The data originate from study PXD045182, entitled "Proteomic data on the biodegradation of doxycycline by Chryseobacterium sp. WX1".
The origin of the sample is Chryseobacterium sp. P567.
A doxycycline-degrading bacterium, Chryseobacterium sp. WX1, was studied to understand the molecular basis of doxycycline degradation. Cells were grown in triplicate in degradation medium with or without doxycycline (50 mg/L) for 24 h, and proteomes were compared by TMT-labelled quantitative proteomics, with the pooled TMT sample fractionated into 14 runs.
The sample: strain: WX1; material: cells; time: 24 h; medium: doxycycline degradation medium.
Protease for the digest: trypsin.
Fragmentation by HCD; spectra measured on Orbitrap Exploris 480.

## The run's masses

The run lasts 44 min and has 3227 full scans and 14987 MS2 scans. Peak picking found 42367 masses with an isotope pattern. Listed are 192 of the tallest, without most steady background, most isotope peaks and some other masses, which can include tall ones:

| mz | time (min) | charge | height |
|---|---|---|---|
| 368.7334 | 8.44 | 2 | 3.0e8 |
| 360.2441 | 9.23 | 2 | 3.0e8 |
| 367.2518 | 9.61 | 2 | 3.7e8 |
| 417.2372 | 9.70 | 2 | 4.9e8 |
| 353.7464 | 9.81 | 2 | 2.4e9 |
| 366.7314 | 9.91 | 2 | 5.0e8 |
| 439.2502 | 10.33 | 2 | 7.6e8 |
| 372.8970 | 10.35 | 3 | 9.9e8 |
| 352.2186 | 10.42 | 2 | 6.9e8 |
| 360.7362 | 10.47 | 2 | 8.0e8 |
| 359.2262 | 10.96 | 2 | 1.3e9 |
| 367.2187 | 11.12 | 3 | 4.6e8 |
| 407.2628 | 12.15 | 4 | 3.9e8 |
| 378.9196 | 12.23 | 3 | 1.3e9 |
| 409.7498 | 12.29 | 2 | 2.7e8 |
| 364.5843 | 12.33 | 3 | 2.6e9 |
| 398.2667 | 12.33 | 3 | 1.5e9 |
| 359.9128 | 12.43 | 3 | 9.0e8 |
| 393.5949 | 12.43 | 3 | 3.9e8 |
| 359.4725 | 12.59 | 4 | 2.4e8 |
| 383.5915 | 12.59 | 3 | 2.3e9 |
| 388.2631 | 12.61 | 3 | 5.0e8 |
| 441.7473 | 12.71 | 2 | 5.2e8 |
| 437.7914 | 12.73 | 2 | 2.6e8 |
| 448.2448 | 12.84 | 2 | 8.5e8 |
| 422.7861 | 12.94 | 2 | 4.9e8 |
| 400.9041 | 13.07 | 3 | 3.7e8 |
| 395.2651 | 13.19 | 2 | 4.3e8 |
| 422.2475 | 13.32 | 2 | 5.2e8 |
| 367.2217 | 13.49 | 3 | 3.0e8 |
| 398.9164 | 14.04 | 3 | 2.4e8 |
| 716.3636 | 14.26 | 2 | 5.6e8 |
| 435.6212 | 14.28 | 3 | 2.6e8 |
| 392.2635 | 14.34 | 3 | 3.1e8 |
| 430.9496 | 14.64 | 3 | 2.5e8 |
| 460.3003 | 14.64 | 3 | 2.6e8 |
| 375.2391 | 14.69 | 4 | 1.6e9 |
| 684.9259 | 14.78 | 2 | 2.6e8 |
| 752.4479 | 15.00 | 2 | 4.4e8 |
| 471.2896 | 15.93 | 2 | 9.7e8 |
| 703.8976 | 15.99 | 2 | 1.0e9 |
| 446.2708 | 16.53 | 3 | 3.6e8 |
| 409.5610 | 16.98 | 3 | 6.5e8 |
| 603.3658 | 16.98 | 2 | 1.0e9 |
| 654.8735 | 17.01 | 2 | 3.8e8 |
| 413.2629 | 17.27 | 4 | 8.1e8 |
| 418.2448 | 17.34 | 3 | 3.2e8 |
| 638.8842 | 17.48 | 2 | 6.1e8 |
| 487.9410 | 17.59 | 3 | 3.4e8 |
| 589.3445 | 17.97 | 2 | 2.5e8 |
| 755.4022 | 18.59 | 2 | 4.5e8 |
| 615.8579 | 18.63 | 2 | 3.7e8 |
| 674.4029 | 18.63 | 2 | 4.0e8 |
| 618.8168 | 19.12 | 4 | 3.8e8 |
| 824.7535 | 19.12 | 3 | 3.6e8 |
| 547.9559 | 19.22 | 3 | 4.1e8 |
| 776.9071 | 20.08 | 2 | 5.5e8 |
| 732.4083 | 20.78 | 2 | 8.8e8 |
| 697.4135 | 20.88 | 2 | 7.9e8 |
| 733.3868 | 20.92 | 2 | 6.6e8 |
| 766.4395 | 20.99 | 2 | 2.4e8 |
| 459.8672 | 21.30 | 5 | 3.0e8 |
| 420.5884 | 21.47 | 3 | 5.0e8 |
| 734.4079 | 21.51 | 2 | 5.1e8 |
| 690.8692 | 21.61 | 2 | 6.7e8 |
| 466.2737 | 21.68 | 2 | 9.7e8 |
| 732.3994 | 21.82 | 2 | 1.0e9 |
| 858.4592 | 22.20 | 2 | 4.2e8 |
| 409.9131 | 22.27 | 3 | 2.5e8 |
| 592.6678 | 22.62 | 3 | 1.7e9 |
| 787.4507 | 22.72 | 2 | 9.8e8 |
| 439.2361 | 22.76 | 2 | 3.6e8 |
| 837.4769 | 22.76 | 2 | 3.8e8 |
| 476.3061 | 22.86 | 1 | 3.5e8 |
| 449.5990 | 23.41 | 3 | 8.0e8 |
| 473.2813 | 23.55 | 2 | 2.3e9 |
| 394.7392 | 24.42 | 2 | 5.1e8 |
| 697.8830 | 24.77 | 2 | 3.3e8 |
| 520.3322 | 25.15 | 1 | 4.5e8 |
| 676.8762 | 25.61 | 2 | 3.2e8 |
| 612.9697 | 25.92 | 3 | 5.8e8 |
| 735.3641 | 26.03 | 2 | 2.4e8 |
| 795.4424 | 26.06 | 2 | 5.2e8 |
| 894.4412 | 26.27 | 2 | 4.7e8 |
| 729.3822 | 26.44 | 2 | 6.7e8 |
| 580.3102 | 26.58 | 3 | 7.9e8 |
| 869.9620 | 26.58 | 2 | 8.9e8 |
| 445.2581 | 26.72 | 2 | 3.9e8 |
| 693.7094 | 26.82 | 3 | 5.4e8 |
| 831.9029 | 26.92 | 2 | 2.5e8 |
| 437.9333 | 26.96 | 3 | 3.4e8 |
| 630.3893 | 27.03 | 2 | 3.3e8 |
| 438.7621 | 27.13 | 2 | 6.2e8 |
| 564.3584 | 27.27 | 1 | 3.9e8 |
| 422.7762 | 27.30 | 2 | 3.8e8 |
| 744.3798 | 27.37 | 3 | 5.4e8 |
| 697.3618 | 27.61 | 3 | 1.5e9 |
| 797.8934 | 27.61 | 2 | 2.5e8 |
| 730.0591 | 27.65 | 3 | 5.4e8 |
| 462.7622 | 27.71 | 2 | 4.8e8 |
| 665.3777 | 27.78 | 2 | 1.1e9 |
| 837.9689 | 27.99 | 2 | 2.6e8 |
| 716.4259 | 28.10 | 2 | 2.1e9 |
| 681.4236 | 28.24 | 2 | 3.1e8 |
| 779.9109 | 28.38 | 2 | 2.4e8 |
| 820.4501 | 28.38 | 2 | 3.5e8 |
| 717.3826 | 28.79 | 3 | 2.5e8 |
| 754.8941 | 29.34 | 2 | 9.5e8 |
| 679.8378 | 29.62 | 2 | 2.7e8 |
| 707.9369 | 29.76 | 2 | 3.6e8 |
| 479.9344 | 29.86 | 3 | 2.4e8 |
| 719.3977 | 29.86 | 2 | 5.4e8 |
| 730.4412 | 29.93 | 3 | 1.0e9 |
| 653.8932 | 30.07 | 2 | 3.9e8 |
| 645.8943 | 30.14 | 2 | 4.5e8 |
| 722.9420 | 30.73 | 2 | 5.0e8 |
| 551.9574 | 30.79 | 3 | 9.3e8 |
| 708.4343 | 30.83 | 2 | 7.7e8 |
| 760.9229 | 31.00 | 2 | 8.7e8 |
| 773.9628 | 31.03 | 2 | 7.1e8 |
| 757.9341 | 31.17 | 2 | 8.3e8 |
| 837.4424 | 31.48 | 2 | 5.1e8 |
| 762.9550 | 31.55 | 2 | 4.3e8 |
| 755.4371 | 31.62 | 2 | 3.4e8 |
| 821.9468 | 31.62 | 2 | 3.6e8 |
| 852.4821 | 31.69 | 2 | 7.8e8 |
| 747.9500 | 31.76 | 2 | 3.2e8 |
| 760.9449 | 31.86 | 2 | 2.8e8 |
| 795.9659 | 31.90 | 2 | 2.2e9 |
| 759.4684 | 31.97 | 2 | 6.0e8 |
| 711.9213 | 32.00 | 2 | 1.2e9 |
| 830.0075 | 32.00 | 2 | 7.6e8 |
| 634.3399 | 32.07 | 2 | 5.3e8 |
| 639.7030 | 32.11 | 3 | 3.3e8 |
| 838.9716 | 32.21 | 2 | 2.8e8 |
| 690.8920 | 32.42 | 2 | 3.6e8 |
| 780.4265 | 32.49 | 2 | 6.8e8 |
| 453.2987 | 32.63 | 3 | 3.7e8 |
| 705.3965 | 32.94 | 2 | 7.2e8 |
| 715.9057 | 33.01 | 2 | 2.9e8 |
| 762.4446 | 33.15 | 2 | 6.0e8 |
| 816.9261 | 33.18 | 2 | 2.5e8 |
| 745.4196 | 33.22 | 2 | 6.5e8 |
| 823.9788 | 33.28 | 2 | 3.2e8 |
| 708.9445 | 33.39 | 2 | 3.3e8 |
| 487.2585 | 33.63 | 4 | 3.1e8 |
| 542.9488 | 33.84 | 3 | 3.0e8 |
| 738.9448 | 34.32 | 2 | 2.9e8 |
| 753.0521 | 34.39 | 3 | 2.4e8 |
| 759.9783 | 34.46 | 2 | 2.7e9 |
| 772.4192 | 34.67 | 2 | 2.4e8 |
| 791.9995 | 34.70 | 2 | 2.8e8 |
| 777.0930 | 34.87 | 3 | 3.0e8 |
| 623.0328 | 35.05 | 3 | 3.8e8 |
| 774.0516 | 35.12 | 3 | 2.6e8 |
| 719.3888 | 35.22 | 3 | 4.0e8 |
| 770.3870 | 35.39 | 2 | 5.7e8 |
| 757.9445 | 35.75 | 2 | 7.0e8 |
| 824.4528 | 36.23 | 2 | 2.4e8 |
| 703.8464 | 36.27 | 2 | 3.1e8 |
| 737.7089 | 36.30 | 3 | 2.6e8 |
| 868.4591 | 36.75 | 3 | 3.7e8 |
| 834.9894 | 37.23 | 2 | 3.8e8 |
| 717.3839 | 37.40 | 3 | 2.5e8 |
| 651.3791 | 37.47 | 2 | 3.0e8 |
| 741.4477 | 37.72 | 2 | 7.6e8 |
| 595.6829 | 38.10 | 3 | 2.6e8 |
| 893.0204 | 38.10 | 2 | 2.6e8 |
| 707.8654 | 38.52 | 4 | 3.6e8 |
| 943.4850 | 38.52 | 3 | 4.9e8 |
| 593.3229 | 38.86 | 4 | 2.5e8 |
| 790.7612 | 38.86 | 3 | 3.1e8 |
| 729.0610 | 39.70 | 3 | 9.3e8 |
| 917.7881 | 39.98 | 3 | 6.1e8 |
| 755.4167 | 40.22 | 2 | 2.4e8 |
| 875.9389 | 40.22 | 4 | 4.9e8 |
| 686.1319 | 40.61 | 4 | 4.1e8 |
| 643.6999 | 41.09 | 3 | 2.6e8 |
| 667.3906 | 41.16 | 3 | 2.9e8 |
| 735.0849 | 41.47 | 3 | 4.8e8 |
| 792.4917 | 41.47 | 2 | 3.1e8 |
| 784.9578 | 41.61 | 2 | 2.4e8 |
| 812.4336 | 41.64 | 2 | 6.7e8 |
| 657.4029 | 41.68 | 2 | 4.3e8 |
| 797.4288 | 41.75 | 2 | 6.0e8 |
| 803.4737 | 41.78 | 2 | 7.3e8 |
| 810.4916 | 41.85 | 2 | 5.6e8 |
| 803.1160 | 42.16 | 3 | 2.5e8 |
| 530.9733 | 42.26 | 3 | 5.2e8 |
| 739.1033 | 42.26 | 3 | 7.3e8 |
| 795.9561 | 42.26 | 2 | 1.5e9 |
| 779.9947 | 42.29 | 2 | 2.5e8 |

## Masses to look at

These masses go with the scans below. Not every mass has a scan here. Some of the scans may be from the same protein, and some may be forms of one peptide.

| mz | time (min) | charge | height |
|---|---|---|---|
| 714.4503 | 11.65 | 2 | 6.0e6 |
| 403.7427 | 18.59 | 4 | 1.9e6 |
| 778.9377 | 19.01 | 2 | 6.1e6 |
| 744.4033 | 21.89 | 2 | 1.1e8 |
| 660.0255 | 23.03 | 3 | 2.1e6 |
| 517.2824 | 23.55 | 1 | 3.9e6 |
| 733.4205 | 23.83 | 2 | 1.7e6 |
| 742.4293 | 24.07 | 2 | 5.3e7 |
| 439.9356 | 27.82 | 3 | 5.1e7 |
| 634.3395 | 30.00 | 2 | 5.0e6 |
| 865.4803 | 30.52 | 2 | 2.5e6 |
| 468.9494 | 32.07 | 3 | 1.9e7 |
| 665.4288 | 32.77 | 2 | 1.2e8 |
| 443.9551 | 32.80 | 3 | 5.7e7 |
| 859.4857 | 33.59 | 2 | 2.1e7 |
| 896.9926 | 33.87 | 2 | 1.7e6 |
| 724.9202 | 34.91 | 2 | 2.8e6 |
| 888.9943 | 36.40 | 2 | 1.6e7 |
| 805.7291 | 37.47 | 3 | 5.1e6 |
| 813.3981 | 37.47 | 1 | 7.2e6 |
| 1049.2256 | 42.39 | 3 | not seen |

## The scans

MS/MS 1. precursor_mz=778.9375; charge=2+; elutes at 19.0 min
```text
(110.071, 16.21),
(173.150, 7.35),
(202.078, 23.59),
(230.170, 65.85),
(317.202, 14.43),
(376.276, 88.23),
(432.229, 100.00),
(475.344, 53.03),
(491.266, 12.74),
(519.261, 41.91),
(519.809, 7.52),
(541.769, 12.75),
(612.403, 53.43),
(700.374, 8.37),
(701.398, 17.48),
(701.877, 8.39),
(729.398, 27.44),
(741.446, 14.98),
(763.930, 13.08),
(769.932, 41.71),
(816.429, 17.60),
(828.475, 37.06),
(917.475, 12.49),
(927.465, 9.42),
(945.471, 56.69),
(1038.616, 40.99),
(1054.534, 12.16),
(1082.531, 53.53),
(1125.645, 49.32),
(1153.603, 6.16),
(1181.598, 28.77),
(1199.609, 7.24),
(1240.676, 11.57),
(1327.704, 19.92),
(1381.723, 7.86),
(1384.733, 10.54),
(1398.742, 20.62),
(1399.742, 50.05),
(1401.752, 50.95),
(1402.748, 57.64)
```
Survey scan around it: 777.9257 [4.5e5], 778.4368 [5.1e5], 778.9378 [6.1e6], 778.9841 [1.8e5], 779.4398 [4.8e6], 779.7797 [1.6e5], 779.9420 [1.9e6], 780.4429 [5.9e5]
Proposed peptides:
1. [TMT6plex]-SDSPISEHVK[TMT6plex], probability 99%
Marked peaks:
110.071,H immonium
230.170,whole tag
317.202,b1
376.276,y1
432.229,b2
475.344,y2
491.266,a3
519.261,b3
519.809,y7^2
541.769,b8^2
612.403,y3
701.398,a5
729.398,b5
741.446,y4
769.932,p-18^2
816.429,b6
828.475,y5
917.475,a7
927.465,b7-18
945.471,b7
1038.616,y7
1054.534,a8
1082.531,b8
1125.645,y8
1153.603,a9
1181.598,b9
1240.676,y9

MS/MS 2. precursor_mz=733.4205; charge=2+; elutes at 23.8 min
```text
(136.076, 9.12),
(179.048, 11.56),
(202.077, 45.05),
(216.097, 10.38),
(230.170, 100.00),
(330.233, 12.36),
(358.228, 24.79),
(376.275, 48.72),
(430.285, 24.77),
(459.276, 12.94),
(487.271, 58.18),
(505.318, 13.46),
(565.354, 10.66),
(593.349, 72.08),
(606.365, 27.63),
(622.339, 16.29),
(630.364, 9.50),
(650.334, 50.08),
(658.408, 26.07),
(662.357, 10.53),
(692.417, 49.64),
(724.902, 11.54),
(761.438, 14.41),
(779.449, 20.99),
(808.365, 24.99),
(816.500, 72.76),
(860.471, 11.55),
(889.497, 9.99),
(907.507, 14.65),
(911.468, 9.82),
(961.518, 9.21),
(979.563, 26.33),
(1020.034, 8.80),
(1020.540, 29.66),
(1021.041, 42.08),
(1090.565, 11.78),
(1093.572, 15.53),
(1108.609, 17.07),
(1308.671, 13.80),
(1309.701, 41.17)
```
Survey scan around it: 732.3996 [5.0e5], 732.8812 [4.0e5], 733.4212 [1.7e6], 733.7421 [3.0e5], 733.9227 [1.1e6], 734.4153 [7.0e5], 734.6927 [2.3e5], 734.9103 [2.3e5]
Proposed peptides:
1. [TMT6plex]-QEYPITEK[TMT6plex], probability 99%
Marked peaks:
136.076,Y immonium
230.170,whole tag
330.233,a1
358.228,b1
376.275,y1
459.276,a2
487.271,b2
505.318,y2
606.365,y3
622.339,a3
650.334,b3
724.902,p-17^2
816.500,y5
860.471,b5
961.518,b6
979.563,y6
1090.565,b7
1108.609,y7

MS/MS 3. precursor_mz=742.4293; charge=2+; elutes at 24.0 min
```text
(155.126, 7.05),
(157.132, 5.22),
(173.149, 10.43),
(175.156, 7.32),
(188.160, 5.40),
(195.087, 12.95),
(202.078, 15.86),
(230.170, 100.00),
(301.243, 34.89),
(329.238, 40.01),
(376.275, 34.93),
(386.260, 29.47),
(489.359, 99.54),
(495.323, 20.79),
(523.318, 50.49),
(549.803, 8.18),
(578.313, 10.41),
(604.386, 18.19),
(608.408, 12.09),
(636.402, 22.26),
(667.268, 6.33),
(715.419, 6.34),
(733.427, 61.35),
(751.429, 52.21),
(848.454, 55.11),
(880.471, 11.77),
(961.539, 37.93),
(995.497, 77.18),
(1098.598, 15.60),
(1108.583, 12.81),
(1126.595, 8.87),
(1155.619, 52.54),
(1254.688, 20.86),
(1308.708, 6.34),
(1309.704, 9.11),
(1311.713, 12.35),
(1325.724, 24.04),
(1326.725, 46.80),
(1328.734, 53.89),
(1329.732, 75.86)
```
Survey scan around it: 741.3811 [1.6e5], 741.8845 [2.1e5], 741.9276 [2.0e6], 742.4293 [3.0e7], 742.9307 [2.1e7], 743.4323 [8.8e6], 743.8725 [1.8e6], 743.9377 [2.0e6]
Proposed peptides:
1. [TMT6plex]-VGHIDEDLK[TMT6plex], probability 99%
Marked peaks:
195.087,int(GH)
230.170,whole tag
301.243,a1
329.238,b1
376.275,y1
386.260,b2
489.359,y2
495.323,a3
523.318,b3
549.803,y7^2
578.313,y8^2
604.386,y3
608.408,a4
636.402,b4
715.419,y4-18
733.427,y4
751.429,b5
848.454,y5
880.471,b6
961.539,y6
995.497,b7
1098.598,y7
1108.583,b8
1155.619,y8

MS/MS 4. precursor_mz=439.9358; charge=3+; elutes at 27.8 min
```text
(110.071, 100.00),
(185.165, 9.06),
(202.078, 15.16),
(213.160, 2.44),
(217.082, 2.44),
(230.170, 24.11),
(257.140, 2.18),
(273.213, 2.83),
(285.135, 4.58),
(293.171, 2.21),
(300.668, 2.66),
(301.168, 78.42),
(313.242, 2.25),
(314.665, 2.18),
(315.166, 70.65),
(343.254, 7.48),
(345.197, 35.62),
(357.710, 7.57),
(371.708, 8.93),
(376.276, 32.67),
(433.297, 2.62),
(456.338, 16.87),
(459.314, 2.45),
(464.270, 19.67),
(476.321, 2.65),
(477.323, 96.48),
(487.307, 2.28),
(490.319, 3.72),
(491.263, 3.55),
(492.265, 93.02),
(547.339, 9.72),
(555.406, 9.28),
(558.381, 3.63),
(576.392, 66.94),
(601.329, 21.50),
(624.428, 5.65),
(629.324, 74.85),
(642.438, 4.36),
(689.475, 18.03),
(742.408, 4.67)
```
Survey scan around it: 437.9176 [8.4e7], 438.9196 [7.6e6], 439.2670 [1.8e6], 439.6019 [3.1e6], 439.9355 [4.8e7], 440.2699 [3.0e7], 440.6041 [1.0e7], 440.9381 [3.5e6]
Proposed peptides:
1. [TMT6plex]-DFHLVTK[TMT6plex], probability 99%
Marked peaks:
110.071,H immonium
185.165,int(LV-28)
213.160,int(LV)
230.170,whole tag
257.140,int(FH-28)
285.135,int(FH)
315.166,b3^2
345.197,b1
371.708,b4^2
376.276,y1
459.314,y2-18
464.270,a2
477.323,y2
487.307,y6^2
492.265,b2
558.381,y3-18
576.392,y3
601.329,a3
629.324,b3
689.475,y4
742.408,b4

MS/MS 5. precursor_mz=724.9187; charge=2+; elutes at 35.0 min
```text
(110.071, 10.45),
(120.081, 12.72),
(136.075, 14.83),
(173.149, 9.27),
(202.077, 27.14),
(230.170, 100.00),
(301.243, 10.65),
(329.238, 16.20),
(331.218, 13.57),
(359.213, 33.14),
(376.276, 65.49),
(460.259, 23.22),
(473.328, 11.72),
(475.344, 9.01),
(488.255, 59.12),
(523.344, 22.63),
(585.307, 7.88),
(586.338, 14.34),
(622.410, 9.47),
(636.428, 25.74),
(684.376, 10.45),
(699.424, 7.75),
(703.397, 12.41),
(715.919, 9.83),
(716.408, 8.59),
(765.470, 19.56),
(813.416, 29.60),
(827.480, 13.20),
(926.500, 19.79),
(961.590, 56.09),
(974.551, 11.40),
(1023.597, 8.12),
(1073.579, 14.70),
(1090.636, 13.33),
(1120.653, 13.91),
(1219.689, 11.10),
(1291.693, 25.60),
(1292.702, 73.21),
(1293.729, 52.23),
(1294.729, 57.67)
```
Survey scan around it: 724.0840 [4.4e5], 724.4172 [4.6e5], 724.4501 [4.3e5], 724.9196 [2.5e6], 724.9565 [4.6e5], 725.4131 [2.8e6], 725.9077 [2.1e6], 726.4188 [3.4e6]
Proposed peptides:
1. [TMT6plex]-EEPVELFK[TMT6plex], probability 90%
Marked peaks:
120.081,F immonium
230.170,whole tag
331.218,a1
359.213,b1
376.276,y1
460.259,a2
488.255,b2
523.344,y2
585.307,b3
636.428,y3
684.376,b4
715.919,p-18^2
716.408,p-17^2
765.470,y4
813.416,b5
926.500,b6
961.590,y6
1073.579,b7
1090.636,y7
Further peaks fit a co-eluting peptide: [TMT6plex]-VAGELQFVK[TMT6plex], 2+, precursor 724.95. Ions: y2 475.344, b4 586.338, y3 622.410, b5 699.424, b6 827.480, b7 974.551, y8 1120.653

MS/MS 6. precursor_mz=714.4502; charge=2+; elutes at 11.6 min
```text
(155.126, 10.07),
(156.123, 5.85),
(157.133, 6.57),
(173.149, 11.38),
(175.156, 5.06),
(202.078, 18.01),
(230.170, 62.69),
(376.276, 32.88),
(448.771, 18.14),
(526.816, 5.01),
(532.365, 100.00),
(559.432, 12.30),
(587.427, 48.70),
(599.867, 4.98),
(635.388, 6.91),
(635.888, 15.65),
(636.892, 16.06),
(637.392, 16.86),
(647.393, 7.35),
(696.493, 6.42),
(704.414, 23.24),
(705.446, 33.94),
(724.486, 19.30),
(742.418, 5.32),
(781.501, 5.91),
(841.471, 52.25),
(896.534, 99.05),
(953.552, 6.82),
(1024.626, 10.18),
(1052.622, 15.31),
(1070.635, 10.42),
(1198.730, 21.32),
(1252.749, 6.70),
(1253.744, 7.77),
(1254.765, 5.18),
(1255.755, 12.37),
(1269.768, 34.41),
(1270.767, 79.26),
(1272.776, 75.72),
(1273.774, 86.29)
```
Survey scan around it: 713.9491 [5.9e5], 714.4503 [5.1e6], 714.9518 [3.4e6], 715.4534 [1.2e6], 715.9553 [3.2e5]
Proposed peptides:
1. [TMT6plex]-K[TMT6plex]HGDGVK[TMT6plex], probability 99%
Marked peaks:
230.170,whole tag
376.276,y1
448.771,b4^2
526.816,b6^2
532.365,y3
559.432,a1
587.427,b1
647.393,y4
696.493,a2
704.414,y5
705.446,p-18^2
724.486,b2
781.501,b3
841.471,y6
896.534,b4
953.552,b5
1024.626,a6
1052.622,b6

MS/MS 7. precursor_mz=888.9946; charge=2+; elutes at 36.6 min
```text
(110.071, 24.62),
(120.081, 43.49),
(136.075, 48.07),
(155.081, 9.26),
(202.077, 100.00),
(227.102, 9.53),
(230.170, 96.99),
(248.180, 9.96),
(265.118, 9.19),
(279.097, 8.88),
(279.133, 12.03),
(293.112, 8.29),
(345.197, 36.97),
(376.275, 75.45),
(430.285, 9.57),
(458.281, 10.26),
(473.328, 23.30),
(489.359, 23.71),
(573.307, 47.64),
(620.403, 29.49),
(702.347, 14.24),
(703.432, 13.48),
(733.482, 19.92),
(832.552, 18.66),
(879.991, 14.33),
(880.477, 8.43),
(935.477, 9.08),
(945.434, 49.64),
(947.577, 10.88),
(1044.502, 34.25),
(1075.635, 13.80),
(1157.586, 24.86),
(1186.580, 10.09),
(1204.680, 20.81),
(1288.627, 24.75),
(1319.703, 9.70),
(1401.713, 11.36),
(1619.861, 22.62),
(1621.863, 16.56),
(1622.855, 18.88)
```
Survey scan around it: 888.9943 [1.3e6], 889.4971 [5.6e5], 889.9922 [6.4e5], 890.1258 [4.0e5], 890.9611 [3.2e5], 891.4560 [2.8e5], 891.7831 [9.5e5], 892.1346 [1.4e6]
Proposed peptides:
1. [TMT6plex]-DIDEGADVIMIK[TMT6plex], probability 99%
Marked peaks:
230.170,whole tag
345.197,b1
376.275,y1
430.285,a2
458.281,b2
489.359,y2
573.307,b3
620.403,y3
702.347,b4
733.482,y4
832.552,y5
879.991,p-18^2
880.477,p-17^2
945.434,b7
947.577,y6
1044.502,b8
1075.635,y8
1157.586,b9
1204.680,y9
1288.627,b10
1319.703,y10
1401.713,b11

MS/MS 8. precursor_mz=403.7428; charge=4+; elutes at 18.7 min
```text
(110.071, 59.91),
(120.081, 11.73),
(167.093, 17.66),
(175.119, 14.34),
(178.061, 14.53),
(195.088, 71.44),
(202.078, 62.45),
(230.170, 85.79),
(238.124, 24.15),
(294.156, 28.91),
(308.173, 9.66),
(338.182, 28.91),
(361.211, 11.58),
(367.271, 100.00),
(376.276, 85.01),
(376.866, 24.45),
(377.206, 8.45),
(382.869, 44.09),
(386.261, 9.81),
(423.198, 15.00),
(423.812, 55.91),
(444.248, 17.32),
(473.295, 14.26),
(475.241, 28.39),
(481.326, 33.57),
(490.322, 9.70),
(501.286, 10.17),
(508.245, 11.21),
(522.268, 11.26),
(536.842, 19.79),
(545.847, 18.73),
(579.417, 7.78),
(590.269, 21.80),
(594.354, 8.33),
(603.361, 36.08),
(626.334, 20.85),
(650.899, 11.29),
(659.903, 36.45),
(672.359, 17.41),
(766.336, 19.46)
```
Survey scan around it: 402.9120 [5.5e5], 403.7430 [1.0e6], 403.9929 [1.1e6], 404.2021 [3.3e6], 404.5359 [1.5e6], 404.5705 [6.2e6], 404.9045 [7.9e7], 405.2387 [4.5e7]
Proposed peptides:
1. VGHIDEDLK[TMT6plex]K[TMT6plex], probability 99%
Marked peaks:
110.071,H immonium
167.093,int(GH-28)
195.088,int(GH)
230.170,whole tag
294.156,b3
308.173,int(GHI)
367.271,y2^2
376.276,y1
423.198,int(GHID)
423.812,y3^2
481.326,y4^2
522.268,b5
536.842,y5-18^2
545.847,y5^2
594.354,y6-18^2
603.361,y6^2
650.899,y7-18^2
659.903,y7^2
766.336,b7

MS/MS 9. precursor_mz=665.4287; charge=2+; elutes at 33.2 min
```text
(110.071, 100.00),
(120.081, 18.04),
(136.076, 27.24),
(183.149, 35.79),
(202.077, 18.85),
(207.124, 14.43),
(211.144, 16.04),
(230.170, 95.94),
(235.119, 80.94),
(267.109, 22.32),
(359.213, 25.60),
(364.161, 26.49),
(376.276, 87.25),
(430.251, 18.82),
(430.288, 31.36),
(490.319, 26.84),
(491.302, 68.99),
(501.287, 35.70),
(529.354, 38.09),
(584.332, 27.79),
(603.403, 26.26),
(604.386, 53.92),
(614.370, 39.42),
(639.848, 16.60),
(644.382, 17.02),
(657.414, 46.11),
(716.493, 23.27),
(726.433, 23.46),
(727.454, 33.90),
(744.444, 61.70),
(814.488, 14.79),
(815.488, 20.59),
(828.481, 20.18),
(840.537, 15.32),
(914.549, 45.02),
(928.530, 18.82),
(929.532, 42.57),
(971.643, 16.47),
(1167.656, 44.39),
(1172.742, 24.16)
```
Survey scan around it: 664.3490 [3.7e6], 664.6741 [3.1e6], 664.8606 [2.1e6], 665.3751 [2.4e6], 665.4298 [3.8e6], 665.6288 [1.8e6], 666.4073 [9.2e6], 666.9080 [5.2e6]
Proposed peptides:
1. [TMT6plex]-EAAILLNK[TMT6plex], probability 99%
Marked peaks:
230.170,whole tag
359.213,b1
376.276,y1
430.251,b2
490.319,y2
501.287,b3
603.403,y3
614.370,b4
716.493,y4
727.454,b5
840.537,b6
971.643,y7

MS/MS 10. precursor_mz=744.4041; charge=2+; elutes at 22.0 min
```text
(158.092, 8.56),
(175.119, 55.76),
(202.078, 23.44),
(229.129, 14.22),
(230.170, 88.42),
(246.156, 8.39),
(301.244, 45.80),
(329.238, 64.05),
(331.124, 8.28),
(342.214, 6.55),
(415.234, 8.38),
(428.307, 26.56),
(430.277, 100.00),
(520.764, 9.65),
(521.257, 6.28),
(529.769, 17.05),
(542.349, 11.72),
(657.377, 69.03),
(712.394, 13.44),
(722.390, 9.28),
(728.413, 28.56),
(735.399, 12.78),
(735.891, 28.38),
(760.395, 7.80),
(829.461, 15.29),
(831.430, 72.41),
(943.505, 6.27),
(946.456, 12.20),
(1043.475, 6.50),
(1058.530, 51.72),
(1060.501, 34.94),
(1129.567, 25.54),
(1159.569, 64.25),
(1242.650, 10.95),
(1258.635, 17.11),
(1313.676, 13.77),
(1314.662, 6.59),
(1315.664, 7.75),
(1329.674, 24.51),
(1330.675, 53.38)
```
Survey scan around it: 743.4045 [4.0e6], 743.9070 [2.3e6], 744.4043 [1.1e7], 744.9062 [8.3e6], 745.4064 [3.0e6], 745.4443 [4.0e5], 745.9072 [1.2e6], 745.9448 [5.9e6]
Proposed peptides:
1. [TMT6plex]-VVNDATNDALAR, probability 99%
Marked peaks:
158.092,y1-17
175.119,y1
229.129,y2-17
230.170,whole tag
246.156,y2
301.244,a1
329.238,b1
331.124,int(TND)
342.214,y3-17
428.307,b2
430.277,y4
542.349,b3
657.377,b4
728.413,b5
735.399,p-18^2
735.891,p-17^2
760.395,y7
829.461,b6
831.430,y8
943.505,b7
946.456,y9
1043.475,y10-17
1058.530,b8
1060.501,y10
1129.567,b9
1159.569,y11
1242.650,b10

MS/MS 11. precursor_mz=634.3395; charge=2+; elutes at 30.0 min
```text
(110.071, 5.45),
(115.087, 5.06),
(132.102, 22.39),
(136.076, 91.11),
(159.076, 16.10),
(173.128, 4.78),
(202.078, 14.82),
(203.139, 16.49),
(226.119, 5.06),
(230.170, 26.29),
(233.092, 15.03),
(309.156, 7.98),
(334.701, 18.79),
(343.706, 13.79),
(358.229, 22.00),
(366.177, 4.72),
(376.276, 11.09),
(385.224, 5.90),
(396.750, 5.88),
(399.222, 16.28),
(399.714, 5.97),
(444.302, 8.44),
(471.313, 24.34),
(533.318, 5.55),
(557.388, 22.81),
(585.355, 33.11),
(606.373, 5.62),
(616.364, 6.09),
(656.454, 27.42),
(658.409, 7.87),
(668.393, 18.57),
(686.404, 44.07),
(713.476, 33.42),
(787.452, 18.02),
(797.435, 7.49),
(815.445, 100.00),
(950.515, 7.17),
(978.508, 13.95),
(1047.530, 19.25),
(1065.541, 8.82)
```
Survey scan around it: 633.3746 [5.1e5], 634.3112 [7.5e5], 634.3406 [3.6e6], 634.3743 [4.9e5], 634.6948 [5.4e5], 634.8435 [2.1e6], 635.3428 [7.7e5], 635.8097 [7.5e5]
Proposed peptides:
1. [TMT6plex]-QINTEYSAL, probability 99%
Marked peaks:
132.102,y1
136.076,Y immonium
159.076,int(SA)
203.139,y2
230.170,whole tag
358.229,b1
471.313,b2
585.355,b3
658.409,a4
668.393,b4-18
686.404,b4
787.452,a5
797.435,b5-18
815.445,b5
950.515,a6
978.508,b6
1047.530,b7-18
1065.541,b7

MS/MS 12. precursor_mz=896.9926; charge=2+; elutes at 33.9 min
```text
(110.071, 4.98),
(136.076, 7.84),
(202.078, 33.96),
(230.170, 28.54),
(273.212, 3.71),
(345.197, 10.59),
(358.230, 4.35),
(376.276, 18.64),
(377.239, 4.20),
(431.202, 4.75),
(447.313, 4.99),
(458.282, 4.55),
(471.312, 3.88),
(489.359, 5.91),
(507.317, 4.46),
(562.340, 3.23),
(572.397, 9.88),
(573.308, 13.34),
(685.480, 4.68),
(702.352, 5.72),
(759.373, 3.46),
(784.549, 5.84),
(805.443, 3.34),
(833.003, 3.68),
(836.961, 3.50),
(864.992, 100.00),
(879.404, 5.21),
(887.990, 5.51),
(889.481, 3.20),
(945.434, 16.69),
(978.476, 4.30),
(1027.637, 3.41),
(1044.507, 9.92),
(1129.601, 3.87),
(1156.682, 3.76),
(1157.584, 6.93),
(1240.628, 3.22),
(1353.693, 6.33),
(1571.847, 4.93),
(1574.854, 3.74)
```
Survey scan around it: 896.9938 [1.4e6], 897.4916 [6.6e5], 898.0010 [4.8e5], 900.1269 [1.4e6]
Compared with scan 7, the neutral mass is about 16.00 Da heavier. The peaks in common include that scan's b2, b3, b4, b7, b8, b9, y1 and y2.
Proposed peptides:
1. [TMT6plex]-DIDEGADVIM[Oxidation]IK[TMT6plex], probability 99%
Marked peaks:
230.170,whole tag
345.197,b1
376.276,y1
458.282,b2
489.359,y2
572.397,y3-64
573.308,b3
685.480,y4-64
702.352,b4
759.373,b5
784.549,y5-64
864.992,p-64^2
887.990,p-18^2
945.434,b7
1027.637,y8-64
1044.507,b8
1129.601,a9
1156.682,y9-64
1157.584,b9
1240.628,b10-64

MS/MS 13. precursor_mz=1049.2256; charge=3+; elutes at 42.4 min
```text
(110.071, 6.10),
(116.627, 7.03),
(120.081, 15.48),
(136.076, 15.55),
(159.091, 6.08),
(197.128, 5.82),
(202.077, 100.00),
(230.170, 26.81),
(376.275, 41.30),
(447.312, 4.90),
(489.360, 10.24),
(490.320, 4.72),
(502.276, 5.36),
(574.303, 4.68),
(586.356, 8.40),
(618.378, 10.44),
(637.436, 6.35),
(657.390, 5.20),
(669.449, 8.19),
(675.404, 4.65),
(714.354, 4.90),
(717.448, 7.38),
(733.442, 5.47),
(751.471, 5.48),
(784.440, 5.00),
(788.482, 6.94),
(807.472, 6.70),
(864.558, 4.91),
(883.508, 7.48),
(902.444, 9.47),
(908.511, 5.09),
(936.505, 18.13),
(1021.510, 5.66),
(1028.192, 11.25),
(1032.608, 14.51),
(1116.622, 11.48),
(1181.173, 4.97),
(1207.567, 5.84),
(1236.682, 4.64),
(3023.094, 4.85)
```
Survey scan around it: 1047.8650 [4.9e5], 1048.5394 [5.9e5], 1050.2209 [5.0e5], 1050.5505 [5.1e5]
Proposed peptides:
1. [TMT6plex]-IAQAENFLPINGTDYIEFYVGNAK[TMT6plex], probability 60%
Marked peaks:
120.081,F immonium
136.076,Y immonium
230.170,whole tag
376.275,y1
447.312,y2
618.378,y4
717.448,y5
1116.622,b8

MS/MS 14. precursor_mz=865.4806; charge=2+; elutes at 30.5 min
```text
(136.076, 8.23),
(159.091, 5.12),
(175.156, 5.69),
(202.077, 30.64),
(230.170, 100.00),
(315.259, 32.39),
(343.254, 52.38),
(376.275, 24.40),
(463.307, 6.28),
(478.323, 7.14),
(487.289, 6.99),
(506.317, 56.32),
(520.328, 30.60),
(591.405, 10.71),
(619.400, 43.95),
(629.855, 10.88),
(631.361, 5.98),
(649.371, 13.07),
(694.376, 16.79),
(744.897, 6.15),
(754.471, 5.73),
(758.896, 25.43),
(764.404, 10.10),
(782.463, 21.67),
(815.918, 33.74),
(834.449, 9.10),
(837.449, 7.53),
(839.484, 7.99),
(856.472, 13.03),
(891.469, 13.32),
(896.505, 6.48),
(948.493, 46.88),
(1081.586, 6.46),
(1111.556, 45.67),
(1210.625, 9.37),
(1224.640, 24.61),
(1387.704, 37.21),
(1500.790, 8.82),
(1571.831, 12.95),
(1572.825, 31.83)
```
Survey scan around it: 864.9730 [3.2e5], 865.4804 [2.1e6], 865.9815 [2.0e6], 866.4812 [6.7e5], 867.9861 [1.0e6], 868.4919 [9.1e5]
Proposed peptides:
1. [TMT6plex]-IYLYGGGQEGSK[TMT6plex], probability 99%
Marked peaks:
136.076,Y immonium
230.170,whole tag
315.259,a1
343.254,b1
376.275,y1
463.307,y2
478.323,a2
506.317,b2
520.328,y3
591.405,a3
619.400,b3
631.361,y4-18
649.371,y4
754.471,a4
782.463,b4
834.449,y6
839.484,b5
856.472,p-18^2
891.469,y7
896.505,b6
948.493,y8
1081.586,b8
1111.556,y9
1210.625,b9
1224.640,y10
1387.704,y11

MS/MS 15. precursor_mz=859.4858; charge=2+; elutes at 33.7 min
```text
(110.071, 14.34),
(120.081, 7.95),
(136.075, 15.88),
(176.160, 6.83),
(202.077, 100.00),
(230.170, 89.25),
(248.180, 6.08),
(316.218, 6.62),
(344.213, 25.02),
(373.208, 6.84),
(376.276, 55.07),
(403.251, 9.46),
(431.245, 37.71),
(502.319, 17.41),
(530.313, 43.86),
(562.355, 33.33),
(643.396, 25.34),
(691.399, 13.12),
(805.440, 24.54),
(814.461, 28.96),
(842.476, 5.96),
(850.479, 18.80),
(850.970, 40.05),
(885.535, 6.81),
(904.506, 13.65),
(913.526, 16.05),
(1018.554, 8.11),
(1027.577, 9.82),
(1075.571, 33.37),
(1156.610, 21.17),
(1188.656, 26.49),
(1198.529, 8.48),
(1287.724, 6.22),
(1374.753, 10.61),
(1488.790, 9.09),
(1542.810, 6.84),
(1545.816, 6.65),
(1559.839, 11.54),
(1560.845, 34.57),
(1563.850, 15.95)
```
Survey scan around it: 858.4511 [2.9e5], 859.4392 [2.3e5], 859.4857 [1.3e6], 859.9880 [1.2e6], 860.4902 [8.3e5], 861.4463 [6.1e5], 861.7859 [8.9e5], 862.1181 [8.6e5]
Proposed peptides:
1. [TMT6plex]-NSVLGNVNEWK[TMT6plex], probability 99%
Marked peaks:
230.170,whole tag
316.218,a1
344.213,b1
376.276,y1
403.251,a2
431.245,b2
502.319,a3
530.313,b3
562.355,y2
643.396,b4
691.399,y3
805.440,y4
814.461,b6
850.479,p-18^2
850.970,p-17^2
885.535,a7
904.506,y5
913.526,b7
1018.554,y6
1027.577,b8
1075.571,y7
1156.610,b9
1188.656,y8
1287.724,y9
1374.753,y10

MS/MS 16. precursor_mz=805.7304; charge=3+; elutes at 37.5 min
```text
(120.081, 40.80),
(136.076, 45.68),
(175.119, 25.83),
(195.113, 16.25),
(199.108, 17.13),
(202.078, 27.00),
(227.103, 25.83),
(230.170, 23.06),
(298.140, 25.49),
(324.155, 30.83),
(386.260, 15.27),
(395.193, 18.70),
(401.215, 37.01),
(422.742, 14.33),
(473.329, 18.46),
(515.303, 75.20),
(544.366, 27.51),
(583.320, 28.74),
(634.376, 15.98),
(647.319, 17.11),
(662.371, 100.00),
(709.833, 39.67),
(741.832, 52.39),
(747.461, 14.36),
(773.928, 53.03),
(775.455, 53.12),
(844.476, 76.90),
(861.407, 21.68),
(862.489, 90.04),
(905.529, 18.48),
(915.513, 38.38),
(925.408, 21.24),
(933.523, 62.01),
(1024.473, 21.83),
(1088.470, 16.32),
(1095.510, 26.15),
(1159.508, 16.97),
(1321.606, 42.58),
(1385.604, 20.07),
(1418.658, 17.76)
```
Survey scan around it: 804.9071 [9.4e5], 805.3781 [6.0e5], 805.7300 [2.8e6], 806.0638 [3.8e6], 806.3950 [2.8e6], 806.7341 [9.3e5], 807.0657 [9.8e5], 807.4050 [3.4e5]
Proposed peptides:
1. [TMT6plex]-GVEFLSAPPEAYYDM[Oxidation]VPER, probability 99%
Marked peaks:
120.081,F immonium
136.076,Y immonium
175.119,y1
195.113,int(PP)
199.108,int(PE-28)
227.103,int(PE)
230.170,whole tag
298.140,int(PEA)
324.155,int(PPE)
386.260,b2
395.193,int(APPE)
401.215,y3
515.303,b3
583.320,y5-64
634.376,a4
647.319,y5
662.371,b4
709.833,y12-64^2
741.832,y12^2
747.461,a5
775.455,b5
844.476,b6-18
861.407,y7-64
862.489,b6
905.529,a7
915.513,b7-18
925.408,y7
933.523,b7
1024.473,y8-64
1088.470,y8
1095.510,y9-64
1159.508,y9
1321.606,y11-64
1385.604,y11
1418.658,y12-64

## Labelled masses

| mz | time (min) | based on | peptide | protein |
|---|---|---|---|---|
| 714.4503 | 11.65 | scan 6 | [TMT6plex]-K[TMT6plex]HGDGVK[TMT6plex] | hppD |
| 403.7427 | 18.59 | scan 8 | VGHIDEDLK[TMT6plex]K[TMT6plex] | hppD |
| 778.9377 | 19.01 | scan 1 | [TMT6plex]-SDSPISEHVK[TMT6plex] | hppD |
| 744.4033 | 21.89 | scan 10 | [TMT6plex]-VVNDATNDALAR | hemB |
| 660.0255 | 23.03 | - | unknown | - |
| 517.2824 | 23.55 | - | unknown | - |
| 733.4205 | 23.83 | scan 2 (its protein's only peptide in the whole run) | [TMT6plex]-QEYPITEK[TMT6plex] | GMC family oxidoreductase (A0A411DHJ1) (rests on one peptide) |
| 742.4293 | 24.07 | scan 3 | [TMT6plex]-VGHIDEDLK[TMT6plex] | hppD |
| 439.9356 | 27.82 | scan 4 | [TMT6plex]-DFHLVTK[TMT6plex] | a variant or close relative of Uncharacterized protein (A0A411DQ57) |
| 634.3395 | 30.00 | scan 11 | [TMT6plex]-QINTEYSAL | hppD |
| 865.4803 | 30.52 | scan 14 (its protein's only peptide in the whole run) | [TMT6plex]-IYLYGGGQEGSK[TMT6plex] | Alpha/beta hydrolase (A0A411DU26) (rests on one peptide) |
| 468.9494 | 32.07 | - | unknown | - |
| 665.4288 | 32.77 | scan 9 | [TMT6plex]-EAAILLNK[TMT6plex] | hemB |
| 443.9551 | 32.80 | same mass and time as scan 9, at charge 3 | [TMT6plex]-EAAILLNK[TMT6plex] | hemB |
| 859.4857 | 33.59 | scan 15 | [TMT6plex]-NSVLGNVNEWK[TMT6plex] | Uncharacterized protein (A0A411DQ57) |
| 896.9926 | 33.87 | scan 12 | [TMT6plex]-DIDEGADVIM[Oxidation]IK[TMT6plex] | hemB |
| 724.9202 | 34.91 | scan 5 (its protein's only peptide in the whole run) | [TMT6plex]-EEPVELFK[TMT6plex] | SDR family NAD(P)-dependent oxidoreductase (A0A411DLE4) (rests on one peptide) |
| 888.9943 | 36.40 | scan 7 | [TMT6plex]-DIDEGADVIMIK[TMT6plex] | hemB |
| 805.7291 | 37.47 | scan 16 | [TMT6plex]-GVEFLSAPPEAYYDM[Oxidation]VPER | hppD |
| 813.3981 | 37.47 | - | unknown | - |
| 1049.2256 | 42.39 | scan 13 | [TMT6plex]-IAQAENFLPINGTDYIEFYVGNAK[TMT6plex] (uncertain) | hppD, if the peptide is right |

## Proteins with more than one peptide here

- Scans 1, 3, 6, 8, 11 and 16: 6 peptides of 4-hydroxyphenylpyruvate dioxygenase (hppD, A0A411DQ73, Chryseobacterium indologenes). These scans cover residues 80-96, 214-222 and 283-311 of its 376 residues. Scan 13 may belong here too.
- Scans 4 and 15: 2 peptides of Uncharacterized protein (EU348_15520, A0A411DQ57, Chryseobacterium indologenes) or of its close relatives.
- Scans 7, 9, 10 and 12: 3 peptides of Delta-aminolevulinic acid dehydratase (hemB, A0A411DJN0, Chryseobacterium indologenes). These scans cover residues 138-149, 242-253 and 322-329 of its 329 residues.